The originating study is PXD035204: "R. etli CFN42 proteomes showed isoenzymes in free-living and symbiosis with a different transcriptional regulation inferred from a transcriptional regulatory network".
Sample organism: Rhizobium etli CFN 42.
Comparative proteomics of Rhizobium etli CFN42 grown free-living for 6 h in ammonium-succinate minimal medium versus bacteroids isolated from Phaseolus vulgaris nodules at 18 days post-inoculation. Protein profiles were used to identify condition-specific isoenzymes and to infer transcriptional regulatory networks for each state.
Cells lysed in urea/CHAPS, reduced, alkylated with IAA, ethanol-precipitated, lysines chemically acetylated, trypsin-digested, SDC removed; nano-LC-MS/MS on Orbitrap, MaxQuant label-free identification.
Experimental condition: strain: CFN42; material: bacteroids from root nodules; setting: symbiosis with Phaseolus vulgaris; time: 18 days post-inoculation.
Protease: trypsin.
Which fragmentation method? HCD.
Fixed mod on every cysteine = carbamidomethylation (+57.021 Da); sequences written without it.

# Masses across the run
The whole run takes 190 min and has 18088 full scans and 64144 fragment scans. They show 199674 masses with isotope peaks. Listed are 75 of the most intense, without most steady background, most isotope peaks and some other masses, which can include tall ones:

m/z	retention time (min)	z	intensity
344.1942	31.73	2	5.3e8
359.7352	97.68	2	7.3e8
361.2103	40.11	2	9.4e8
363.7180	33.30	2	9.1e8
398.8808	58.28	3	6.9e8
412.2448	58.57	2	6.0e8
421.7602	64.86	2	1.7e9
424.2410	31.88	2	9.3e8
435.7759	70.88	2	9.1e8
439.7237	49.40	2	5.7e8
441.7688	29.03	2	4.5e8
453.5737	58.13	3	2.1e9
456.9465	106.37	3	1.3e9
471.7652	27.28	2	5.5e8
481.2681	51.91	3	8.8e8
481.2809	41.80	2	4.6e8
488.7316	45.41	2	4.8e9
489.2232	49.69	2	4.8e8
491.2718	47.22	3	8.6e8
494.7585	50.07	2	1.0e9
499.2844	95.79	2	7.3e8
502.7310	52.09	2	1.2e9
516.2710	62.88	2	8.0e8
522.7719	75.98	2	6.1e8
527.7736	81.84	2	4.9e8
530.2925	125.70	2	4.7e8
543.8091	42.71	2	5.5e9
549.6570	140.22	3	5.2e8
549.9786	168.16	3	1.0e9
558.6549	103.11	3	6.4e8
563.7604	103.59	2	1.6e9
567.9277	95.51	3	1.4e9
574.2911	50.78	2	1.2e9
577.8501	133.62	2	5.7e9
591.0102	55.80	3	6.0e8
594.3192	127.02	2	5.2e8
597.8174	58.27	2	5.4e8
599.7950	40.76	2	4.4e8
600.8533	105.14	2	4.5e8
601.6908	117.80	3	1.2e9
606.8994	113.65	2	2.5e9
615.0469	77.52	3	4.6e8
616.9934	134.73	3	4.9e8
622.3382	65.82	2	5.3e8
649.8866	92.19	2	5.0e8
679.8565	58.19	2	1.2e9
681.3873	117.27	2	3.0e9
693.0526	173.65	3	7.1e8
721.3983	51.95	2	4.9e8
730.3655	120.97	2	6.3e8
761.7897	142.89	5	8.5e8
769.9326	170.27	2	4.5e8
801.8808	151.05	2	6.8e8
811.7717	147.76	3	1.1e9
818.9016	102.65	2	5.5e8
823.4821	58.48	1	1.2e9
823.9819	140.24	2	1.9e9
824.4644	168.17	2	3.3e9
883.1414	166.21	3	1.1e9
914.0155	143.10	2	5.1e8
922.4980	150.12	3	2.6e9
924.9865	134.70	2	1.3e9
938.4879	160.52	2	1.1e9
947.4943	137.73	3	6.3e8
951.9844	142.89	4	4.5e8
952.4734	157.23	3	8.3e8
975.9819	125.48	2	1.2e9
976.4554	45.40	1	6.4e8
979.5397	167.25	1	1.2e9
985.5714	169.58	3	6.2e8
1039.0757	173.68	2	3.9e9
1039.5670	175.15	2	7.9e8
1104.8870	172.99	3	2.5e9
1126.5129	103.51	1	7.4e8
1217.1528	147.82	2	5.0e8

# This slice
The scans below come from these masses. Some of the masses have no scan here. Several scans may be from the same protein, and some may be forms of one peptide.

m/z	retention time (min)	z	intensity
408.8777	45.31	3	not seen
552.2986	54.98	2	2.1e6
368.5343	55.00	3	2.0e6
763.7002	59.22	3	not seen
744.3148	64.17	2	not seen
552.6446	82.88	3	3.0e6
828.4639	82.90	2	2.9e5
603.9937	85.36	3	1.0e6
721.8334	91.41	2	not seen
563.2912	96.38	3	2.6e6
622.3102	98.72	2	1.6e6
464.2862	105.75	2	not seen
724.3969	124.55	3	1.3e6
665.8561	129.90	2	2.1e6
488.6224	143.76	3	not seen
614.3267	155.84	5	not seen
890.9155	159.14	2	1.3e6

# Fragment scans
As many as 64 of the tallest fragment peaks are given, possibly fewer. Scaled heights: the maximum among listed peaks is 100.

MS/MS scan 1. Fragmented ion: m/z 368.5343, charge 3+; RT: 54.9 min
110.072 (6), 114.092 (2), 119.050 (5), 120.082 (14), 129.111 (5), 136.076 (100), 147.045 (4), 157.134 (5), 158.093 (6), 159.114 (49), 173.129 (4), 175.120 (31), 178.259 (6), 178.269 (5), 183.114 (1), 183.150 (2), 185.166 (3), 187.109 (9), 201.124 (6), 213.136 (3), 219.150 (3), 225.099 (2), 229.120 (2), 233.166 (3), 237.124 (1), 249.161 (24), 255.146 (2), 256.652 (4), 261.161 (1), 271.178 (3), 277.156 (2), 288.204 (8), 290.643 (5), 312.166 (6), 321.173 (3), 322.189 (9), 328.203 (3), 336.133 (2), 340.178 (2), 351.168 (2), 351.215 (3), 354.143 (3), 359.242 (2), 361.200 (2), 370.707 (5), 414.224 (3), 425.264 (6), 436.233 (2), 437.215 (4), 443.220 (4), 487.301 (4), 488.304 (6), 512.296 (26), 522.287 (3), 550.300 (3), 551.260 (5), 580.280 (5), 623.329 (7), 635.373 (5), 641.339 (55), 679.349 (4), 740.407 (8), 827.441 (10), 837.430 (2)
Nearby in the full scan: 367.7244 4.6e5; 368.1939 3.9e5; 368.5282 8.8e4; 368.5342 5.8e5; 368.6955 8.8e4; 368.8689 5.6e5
Possible identities:
1. YLSVESHIR	high, 99%
From: Vitamin B12-dependent ribonucleotide reductase (nrd, Q2K9D8)
Assignments: 175.120 y1 +R; 288.204 y2 +I; 425.264 y3 +H; 213.136 y3++; 512.296 y4 +S; 256.652 y4++; 641.339 y5 +E; 321.173 y5++; 740.407 y6 +V; 370.707 y6++; 827.441 y7 +S; 414.224 y7++; 277.156 b2 +YL; 158.093 y1-NH3; 271.178 y2-NH3; 623.329 y5-H2O; 312.166 y5-H2O++; 249.161 a2; 159.114 internal SV-CO; 173.129 internal LS-CO; 183.114 internal LS-H2O; 187.109 internal SV; 201.124 internal LS; 225.099 internal SH; 229.120 internal VE; 336.133 internal ESH-H2O; 354.143 internal ESH; 110.072 imm H; 136.076 imm Y

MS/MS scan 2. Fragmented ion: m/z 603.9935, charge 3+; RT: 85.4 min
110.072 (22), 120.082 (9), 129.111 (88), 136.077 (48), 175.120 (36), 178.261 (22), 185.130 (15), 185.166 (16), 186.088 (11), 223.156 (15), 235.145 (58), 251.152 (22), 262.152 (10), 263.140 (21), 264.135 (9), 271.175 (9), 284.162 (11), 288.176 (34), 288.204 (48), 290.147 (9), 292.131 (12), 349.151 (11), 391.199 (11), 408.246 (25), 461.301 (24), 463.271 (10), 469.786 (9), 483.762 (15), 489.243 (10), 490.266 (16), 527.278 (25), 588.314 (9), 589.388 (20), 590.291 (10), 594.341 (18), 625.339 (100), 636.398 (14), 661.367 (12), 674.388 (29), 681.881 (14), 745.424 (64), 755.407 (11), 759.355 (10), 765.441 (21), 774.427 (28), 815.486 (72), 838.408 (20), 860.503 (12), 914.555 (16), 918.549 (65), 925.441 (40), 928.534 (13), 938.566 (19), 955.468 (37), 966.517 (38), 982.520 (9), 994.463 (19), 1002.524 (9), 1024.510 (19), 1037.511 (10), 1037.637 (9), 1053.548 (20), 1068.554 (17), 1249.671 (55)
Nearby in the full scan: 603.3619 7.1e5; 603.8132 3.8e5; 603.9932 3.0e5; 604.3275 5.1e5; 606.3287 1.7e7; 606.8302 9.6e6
Possible identities:
1. VYGGALPVSPAHGSLTQR	fairly high, 90%
From: Probable transcriptional regulator protein, DeoR family (RHE_CH04007, Q2K335)
Assignments: 175.120 y1 +R; 661.367 y6; 966.517 y9 +PAH; 483.762 y9++; 1053.548 y10 +S; 527.278 y10++; 1249.671 y12 +PV; 625.339 y12++; 681.881 y13++ +L; 774.427 y16++ +GGA; 263.140 b2 +VY; 391.199 y7-NH3++; 235.145 a2; 186.088 internal GGA; 284.162 internal PVS; 349.151 internal YGGA; 110.072 imm H; 136.077 imm Y

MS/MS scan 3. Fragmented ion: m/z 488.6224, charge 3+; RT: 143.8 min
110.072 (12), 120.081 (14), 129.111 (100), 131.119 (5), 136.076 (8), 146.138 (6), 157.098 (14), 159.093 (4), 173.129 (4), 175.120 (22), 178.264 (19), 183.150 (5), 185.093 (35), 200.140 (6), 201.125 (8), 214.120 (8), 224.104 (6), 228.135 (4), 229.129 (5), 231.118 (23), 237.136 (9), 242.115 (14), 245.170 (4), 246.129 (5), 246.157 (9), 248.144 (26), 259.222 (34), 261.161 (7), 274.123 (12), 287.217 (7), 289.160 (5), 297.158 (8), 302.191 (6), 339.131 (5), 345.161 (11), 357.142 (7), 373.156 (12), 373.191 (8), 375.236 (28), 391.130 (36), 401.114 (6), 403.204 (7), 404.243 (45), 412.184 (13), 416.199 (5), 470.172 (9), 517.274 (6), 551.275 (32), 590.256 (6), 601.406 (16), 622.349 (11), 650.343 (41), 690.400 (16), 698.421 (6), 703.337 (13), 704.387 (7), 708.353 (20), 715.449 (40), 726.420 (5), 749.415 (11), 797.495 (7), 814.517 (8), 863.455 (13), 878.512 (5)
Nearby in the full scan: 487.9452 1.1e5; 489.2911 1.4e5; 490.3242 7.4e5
Possible identities:
1. HVAWGVVNLLTVR	high, 99%
From: Probable transcriptional regulator protein, GntR family (RHE_PC00021, Q2K170)
Assignments: 175.120 y1 +R; 375.236 y3 +TV; 601.406 y5 +LL; 715.449 y6 +N; 814.517 y7 +V; 237.136 b2 +HV; 551.275 b5 +AWG; 650.343 b6 +V; 749.415 b7 +V; 863.455 b8 +N; 698.421 y6-NH3; 797.495 y7-NH3; 622.349 a6; 110.072 imm H; 159.093 imm W

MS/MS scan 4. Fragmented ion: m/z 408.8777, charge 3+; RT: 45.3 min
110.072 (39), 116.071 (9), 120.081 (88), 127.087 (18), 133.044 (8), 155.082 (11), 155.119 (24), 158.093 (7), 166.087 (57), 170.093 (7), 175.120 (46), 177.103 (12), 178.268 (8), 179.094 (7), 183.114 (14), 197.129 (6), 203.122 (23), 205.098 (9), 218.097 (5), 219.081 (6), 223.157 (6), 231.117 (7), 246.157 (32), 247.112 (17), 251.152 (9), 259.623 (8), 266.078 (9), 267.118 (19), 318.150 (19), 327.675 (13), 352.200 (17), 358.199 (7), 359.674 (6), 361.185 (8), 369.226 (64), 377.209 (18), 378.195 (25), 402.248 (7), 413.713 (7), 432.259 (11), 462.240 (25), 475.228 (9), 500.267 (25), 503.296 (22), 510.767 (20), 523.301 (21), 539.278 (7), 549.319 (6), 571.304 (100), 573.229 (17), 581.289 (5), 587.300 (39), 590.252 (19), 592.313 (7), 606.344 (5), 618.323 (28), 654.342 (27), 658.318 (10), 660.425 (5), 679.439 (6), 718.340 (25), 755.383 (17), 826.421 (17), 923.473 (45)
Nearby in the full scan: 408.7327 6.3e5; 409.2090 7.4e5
Possible identities:
1. FGPPAHDASVAR	high, 99%
From: beta-mannosidase (manB3, Q2K2Z5)
Assignments: 175.120 y1 +R; 246.157 y2 +A; 432.259 y4 +SV; 503.296 y5 +A; 618.323 y6 +D; 755.383 y7 +H; 378.195 y7++; 826.421 y8 +A; 413.713 y8++; 923.473 y9 +P; 462.240 y9++; 510.767 y10++ +P; 539.278 y11++ +G; 205.098 b2 +FG; 158.093 y1-NH3; 177.103 a2; 110.072 imm H; 120.081 imm F
Likely also present: VM(ox)AMPPR (2+), giving 247.112 b2; 318.150 b3; 369.226 y3; 500.267 y4; 571.304 y5; 718.340 y6

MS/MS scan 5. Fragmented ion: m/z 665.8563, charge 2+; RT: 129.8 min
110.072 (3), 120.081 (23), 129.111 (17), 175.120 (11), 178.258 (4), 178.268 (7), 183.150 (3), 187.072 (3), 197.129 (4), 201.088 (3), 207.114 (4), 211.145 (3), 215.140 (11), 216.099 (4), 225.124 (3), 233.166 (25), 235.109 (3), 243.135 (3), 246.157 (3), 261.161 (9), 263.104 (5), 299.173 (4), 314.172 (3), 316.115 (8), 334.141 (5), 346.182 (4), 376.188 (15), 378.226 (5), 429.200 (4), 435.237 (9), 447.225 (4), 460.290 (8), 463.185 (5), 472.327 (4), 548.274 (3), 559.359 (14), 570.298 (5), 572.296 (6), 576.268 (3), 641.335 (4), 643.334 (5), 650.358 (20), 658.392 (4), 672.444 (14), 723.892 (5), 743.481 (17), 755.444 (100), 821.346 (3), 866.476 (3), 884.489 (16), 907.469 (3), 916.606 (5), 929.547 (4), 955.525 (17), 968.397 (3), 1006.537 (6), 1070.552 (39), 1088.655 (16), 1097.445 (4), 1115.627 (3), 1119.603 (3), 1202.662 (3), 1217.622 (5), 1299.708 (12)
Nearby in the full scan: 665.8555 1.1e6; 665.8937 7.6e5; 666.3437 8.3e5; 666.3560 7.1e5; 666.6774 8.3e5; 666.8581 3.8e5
Possible identities:
1. LFDAEPGEAILR	high, 99%
From: beta-mannosidase (manB3, Q2K2Z5)
Assignments: 175.120 y1 +R; 472.327 y4 +AIL; 658.392 y6 +GE; 755.444 y7 +P; 378.226 y7++; 884.489 y8 +E; 955.525 y9 +A; 1070.552 y10 +D; 1217.622 y11 +F; 261.161 b2 +LF; 376.188 b3 +D; 447.225 b4 +A; 576.268 b5 +E; 866.476 y8-H2O; 233.166 a2; 548.274 a5; 187.072 internal DA; 201.088 internal AE; 235.109 internal FD-CO; 263.104 internal FD; 314.172 internal EAI; 316.115 internal DAE; 334.141 internal FDA; 463.185 internal FDAE; 120.081 imm F

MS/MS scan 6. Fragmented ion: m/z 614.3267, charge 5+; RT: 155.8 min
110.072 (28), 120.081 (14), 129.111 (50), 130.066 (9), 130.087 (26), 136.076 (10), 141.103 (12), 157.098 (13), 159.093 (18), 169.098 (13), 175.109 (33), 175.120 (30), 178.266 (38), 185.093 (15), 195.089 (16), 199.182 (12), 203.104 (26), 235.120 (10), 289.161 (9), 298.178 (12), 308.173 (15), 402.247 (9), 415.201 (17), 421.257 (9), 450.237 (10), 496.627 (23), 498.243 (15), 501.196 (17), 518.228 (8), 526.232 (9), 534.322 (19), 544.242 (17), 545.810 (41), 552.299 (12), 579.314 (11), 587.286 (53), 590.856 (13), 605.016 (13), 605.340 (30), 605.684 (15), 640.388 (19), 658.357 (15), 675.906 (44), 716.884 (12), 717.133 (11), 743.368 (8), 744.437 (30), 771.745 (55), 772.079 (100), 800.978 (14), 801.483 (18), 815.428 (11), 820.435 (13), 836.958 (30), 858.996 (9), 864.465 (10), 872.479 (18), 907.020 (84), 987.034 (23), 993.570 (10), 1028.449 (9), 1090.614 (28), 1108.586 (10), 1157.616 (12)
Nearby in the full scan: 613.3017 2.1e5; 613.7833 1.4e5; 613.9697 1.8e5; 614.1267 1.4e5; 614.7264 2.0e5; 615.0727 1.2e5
Possible identities:
1. TTLLGHMPGWCPDIHAVGPWRPISLVR selected as M+1	fairly high, 90%
From: beta-mannosidase (manB3, Q2K2Z5)
Assignments: 175.120 y1 +R; 590.856 y10++; 640.388 y11++ +V; 675.906 y12++ +A; 744.437 y13++ +H; 496.627 y13+++; 800.978 y14++ +I; 534.322 y14+++; 907.020 y16++ +PD; 605.016 y16+++; 987.034 y17++ +C; 658.357 y17+++; 1108.586 y19++ +GW; 771.745 y20+++ +P; 815.428 y21+++ +M; 203.104 b2 +TT; 185.093 b2-H2O; 298.178 b3-H2O; 605.340 b6-H2O; 175.109 a2; 157.098 internal VG; 195.089 internal GH; 308.173 internal LGH; 421.257 internal LLGH; 501.196 internal PGWC; 110.072 imm H; 159.093 imm W; 772.079 y20+++ isotope; 801.483 y14++ isotope

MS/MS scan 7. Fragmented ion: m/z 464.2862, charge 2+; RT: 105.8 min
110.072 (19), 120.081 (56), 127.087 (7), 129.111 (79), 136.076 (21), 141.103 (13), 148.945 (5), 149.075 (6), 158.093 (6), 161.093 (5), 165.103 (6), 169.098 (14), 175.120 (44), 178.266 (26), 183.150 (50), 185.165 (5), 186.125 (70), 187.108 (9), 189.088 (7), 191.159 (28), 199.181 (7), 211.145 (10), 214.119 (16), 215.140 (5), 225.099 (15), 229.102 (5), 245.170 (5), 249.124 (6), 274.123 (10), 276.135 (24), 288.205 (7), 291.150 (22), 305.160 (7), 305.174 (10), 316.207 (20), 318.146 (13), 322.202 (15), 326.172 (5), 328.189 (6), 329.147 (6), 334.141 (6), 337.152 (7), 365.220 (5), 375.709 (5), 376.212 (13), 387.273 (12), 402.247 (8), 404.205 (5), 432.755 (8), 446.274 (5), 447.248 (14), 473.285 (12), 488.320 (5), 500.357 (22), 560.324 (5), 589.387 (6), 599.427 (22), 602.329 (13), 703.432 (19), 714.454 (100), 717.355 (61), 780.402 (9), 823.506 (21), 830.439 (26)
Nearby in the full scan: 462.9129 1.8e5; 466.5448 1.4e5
Possible identities:
1. NVDVLVLR	high, 99%
From: Two-component response regulator protein (drrA, Q2K8C4)
Assignments: 175.120 y1 +R; 288.205 y2 +L; 387.273 y3 +V; 500.357 y4 +L; 599.427 y5 +V; 714.454 y6 +D; 214.119 b2 +NV; 329.147 b3 +D; 158.093 y1-NH3; 186.125 a2; 328.189 internal DVL

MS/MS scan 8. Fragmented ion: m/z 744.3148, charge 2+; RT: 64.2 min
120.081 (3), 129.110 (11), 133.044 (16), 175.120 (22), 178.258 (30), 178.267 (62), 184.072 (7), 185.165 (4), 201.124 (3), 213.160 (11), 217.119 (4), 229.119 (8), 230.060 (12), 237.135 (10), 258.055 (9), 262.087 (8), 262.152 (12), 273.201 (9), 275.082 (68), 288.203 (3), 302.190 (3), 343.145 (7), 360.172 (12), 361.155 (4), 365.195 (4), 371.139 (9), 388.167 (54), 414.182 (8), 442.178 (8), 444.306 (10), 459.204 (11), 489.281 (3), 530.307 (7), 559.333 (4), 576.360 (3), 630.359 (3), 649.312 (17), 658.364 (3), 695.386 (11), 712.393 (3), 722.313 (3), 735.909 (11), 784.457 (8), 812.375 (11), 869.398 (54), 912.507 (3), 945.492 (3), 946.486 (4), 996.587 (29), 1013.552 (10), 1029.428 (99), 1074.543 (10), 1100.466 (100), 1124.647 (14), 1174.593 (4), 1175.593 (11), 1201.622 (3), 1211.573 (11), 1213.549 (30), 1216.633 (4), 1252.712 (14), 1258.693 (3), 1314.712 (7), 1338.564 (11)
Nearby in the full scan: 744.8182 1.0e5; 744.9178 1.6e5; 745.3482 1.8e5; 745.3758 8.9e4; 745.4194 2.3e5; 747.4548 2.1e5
Possible identities:
1. CNLACGYCQVSR	high, 99%
From: Hypothetical conserved protein (RHE_PA00003, Q2K294)
Assignments: 175.120 y1 +R; 262.152 y2 +S; 489.281 y4 +QV; 649.312 y5 +C; 812.375 y6 +Y; 869.398 y7 +G; 1029.428 y8 +C; 1100.466 y9 +A; 1213.549 y10 +L; 275.082 b2 +CN; 388.167 b3 +L; 459.204 b4 +A; 258.055 b2-NH3; 371.139 b3-NH3; 442.178 b4-NH3; 133.044 a1; 360.172 a3

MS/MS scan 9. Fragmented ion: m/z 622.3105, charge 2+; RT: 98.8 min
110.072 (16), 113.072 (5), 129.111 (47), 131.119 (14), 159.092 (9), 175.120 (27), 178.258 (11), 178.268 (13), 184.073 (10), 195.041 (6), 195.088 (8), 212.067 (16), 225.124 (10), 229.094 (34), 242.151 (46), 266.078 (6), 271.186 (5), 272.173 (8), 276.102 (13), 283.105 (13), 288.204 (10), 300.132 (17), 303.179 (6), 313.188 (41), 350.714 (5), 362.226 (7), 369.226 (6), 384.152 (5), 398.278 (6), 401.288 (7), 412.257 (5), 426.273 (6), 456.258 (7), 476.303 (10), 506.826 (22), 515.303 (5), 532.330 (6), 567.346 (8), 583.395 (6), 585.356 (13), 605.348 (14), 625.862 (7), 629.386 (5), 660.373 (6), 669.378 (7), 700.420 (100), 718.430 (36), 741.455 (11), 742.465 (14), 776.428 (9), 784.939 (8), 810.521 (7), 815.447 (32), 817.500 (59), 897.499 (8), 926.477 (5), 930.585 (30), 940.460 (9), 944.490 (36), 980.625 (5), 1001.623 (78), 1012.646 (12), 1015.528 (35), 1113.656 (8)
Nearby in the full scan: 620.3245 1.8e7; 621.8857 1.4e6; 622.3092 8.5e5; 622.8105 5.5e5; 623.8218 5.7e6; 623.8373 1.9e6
Possible identities:
1. NNAEDPAMLLR	high, 99%
From: beta-mannosidase (manB3, Q2K2Z5)
Assignments: 175.120 y1 +R; 288.204 y2 +L; 401.288 y3 +L; 532.330 y4 +M; 700.420 y6 +PA; 350.714 y6++; 815.447 y7 +D; 944.490 y8 +E; 1015.528 y9 +A; 229.094 b2 +NN; 300.132 b3 +A; 515.303 y4-NH3; 926.477 y8-H2O; 212.067 b2-NH3; 283.105 b3-NH3

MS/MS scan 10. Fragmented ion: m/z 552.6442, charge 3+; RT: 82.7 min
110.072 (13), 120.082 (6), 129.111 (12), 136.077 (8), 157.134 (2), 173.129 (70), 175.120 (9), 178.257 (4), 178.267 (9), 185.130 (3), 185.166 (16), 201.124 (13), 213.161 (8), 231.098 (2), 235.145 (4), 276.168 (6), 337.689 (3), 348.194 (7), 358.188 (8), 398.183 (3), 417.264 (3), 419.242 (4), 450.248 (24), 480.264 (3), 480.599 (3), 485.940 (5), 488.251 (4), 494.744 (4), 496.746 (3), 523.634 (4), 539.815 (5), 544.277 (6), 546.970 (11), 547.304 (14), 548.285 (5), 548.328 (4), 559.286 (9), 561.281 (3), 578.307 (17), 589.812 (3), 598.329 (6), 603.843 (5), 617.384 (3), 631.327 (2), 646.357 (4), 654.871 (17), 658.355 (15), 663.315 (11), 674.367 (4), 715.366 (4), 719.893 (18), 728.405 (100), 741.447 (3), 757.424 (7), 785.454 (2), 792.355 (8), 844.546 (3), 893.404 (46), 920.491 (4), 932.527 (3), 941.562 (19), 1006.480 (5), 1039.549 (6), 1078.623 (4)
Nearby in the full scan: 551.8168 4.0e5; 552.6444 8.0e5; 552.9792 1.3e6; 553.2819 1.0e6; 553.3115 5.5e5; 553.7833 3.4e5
Possible identities:
1. SIFLRPINHQGFAR	high, 99%
From: Hypothetical conserved protein (RHE_PA00003, Q2K294)
Assignments: 175.120 y1 +R; 450.248 y4 +GFA; 578.307 y5 +Q; 715.366 y6 +H; 358.188 y6++; 1039.549 y9 +PIN; 598.329 y10++ +R; 654.871 y11++ +L; 728.405 y12++ +F; 485.940 y12+++; 523.634 y13+++ +I; 201.124 b2 +SI; 348.194 b3 +F; 617.384 b5 +LR; 941.562 b8 +PIN; 1078.623 b9 +H; 539.815 b9++; 603.843 b10++ +Q; 561.281 y5-NH3; 589.812 y10-NH3++; 646.357 y11-NH3++; 719.893 y12-NH3++; 173.129 a2; 546.970 p-NH3+++; 417.264 internal FLR; 110.072 imm H; 120.082 imm F; 547.304 p-NH3+++ isotope
Likely also present: LAYVVAPDTR (2+), giving 185.130 b2; 276.168 y2; 488.251 y4; 559.286 y5; 658.355 y6; 757.424 y7; 920.491 y8

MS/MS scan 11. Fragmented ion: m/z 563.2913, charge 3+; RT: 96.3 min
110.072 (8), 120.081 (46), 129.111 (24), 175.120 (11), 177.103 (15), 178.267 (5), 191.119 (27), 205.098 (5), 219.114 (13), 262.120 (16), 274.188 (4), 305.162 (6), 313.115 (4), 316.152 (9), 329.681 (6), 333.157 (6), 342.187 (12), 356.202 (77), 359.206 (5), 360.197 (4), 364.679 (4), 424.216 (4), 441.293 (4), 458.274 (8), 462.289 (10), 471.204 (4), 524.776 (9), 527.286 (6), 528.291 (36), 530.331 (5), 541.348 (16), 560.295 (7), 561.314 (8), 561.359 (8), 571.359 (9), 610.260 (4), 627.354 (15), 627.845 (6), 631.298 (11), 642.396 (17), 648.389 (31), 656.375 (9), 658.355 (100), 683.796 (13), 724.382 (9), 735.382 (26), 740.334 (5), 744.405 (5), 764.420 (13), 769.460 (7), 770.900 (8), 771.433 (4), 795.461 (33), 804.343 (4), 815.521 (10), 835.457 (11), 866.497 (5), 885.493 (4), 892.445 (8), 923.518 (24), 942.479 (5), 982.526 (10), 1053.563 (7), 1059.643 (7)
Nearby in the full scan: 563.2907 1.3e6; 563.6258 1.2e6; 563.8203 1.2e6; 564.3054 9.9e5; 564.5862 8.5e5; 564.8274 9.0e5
Possible identities:
1. FASESLAFAHVPQQR	high, 99%
From: beta-mannosidase (manB3, Q2K2Z5)
Assignments: 175.120 y1 +R; 528.291 y4 +PQQ; 764.420 y6 +HV; 835.457 y7 +A; 982.526 y8 +F; 1053.563 y9 +A; 527.286 y9++; 735.382 y13++; 770.900 y14++ +A; 219.114 b2 +FA; 191.119 a2; 110.072 imm H; 120.081 imm F

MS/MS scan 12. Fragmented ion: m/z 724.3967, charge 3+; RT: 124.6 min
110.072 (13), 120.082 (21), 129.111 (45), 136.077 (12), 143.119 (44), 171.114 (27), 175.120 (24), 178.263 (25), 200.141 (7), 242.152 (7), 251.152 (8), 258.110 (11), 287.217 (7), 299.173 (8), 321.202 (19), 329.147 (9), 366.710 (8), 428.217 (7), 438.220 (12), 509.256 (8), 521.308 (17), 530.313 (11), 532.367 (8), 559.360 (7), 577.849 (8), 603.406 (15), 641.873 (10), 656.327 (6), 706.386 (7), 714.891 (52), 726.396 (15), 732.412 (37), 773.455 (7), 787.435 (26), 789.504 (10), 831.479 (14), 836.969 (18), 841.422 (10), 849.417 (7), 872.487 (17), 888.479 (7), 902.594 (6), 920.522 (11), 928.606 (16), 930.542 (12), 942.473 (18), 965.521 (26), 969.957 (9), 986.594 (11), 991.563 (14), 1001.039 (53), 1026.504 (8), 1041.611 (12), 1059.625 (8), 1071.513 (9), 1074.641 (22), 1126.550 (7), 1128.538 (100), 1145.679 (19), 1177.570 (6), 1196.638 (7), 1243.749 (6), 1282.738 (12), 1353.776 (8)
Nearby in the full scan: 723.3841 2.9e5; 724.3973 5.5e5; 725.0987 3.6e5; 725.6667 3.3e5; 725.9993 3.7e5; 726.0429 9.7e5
Possible identities: no confident match

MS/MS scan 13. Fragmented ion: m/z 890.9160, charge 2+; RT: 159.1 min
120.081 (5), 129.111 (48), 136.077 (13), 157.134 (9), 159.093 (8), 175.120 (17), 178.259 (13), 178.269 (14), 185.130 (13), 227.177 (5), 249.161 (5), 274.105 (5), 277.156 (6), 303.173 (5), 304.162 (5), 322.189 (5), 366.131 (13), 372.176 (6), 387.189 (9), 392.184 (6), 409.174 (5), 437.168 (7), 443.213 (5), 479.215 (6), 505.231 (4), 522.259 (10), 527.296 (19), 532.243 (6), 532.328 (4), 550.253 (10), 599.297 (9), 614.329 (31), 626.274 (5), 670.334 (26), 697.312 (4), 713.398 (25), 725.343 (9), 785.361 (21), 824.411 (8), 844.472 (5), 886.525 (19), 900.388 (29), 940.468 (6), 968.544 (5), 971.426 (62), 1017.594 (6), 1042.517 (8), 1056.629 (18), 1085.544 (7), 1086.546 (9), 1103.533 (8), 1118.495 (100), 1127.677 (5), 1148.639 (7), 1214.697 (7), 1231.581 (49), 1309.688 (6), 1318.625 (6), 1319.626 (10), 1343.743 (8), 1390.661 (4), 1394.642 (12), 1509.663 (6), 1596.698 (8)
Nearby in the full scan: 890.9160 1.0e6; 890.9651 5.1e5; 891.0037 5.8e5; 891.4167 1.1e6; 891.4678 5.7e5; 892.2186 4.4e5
Possible identities:
1. LASDYLFADDAGGYFR	high, 99%
From: Hypothetical conserved protein (RHE_PA00003, Q2K294)
Assignments: 175.120 y1 +R; 322.189 y2 +F; 599.297 y5 +GGY; 670.334 y6 +A; 785.361 y7 +D; 900.388 y8 +D; 971.426 y9 +A; 1118.495 y10 +F; 1231.581 y11 +L; 1394.642 y12 +Y; 1509.663 y13 +D; 1596.698 y14 +S; 185.130 b2 +LA; 387.189 b4 +SD; 550.253 b5 +Y; 532.243 b5-H2O; 157.134 a2; 522.259 a5; 249.161 internal YL-CO; 274.105 internal ASD; 277.156 internal YL; 366.131 internal SDY; 392.184 internal DYL; 437.168 internal ASDY; 479.215 internal SDYL; 120.081 imm F; 136.077 imm Y

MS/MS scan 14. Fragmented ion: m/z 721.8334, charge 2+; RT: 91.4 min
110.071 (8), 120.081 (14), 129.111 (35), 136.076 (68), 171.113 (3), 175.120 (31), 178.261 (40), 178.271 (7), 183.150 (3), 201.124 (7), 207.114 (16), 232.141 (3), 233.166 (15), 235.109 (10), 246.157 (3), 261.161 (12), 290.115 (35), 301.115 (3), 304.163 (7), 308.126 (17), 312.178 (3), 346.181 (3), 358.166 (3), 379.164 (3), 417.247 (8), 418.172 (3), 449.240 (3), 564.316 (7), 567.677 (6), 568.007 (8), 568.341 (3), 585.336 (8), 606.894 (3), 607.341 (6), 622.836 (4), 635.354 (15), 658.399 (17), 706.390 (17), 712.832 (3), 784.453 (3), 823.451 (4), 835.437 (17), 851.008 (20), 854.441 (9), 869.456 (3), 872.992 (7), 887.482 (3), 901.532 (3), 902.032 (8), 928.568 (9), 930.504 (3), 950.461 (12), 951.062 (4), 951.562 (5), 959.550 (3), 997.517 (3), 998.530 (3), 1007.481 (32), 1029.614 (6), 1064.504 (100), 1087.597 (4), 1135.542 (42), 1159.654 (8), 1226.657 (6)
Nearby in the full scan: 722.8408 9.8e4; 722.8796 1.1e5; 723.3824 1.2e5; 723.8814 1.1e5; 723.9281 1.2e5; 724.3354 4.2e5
Possible identities:
1. GSYAGGDEAAFIER	high, 99%
From: Probable transcriptional regulator protein, GntR family (RHE_CH00340, Q2KDC4)
Assignments: 175.120 y1 +R; 304.163 y2 +E; 417.247 y3 +I; 564.316 y4 +F; 635.354 y5 +A; 706.390 y6 +A; 835.437 y7 +E; 950.461 y8 +D; 1007.481 y9 +G; 1064.504 y10 +G; 1135.542 y11 +A; 308.126 b3 +GSY; 379.164 b4 +A; 290.115 b3-H2O; 418.172 b5-H2O; 712.832 p-H2O++; 207.114 internal YA-CO; 233.166 internal FI-CO; 235.109 internal YA; 261.161 internal FI; 301.115 internal AGGD; 120.081 imm F; 136.076 imm Y

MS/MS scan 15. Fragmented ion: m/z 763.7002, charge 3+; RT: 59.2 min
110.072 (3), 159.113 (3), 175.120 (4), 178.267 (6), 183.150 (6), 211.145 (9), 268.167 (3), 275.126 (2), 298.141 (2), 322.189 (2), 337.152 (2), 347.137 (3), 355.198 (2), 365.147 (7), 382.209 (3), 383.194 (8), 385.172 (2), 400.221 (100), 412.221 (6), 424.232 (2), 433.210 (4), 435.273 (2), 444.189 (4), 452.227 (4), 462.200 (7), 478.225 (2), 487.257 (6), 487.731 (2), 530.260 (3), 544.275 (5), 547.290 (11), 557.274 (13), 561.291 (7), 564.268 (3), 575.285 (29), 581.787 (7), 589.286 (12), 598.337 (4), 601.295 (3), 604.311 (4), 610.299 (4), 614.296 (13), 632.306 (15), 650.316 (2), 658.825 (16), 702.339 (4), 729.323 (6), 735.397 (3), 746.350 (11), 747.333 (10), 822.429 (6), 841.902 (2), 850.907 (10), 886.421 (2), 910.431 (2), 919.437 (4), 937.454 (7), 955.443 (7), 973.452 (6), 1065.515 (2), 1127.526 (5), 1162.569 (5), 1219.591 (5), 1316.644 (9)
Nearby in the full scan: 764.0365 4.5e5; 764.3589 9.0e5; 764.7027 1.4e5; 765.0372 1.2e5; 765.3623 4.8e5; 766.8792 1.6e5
Possible identities: unknown

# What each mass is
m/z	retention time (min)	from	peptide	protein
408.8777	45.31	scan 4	FGPPAHDASVAR	manB3
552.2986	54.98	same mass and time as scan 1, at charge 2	YLSVESHIR	nrd
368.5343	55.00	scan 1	YLSVESHIR	nrd
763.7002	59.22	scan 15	unlabelled	-
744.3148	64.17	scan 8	CNLACGYCQVSR	Hypothetical conserved protein (Q2K294)
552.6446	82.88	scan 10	SIFLRPINHQGFAR	Hypothetical conserved protein (Q2K294)
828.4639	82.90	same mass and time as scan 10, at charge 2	SIFLRPINHQGFAR	Hypothetical conserved protein (Q2K294)
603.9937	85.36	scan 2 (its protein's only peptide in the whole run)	VYGGALPVSPAHGSLTQR	Probable transcriptional regulator protein, DeoR family (Q2K335) (rests on one peptide)
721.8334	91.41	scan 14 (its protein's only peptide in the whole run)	GSYAGGDEAAFIER	Probable transcriptional regulator protein, GntR family (Q2KDC4) (rests on one peptide)
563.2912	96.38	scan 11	FASESLAFAHVPQQR	manB3
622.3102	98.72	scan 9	NNAEDPAMLLR	manB3
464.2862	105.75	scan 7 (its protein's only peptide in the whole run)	NVDVLVLR	drrA (rests on one peptide)
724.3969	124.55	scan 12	unlabelled	-
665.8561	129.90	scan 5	LFDAEPGEAILR	manB3
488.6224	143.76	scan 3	HVAWGVVNLLTVR	Probable transcriptional regulator protein, GntR family (Q2K170)
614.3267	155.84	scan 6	TTLLGHMPGWCPDIHAVGPWRPISLVR selected as M+1	manB3
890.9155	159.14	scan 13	LASDYLFADDAGGYFR	Hypothetical conserved protein (Q2K294)

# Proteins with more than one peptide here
- Scans 4, 5, 6, 9 and 11: 5 peptides of beta-mannosidase (manB3, Q2K2Z5). These scans cover residues 79-90, 164-190, 219-229, 495-509 and 707-718 of its 826 residues.
- Scans 8, 10 and 13: 3 peptides of Hypothetical conserved protein (RHE_PA00003, Q2K294). These scans cover residues 11-26, 91-102 and 257-270 of its 468 residues.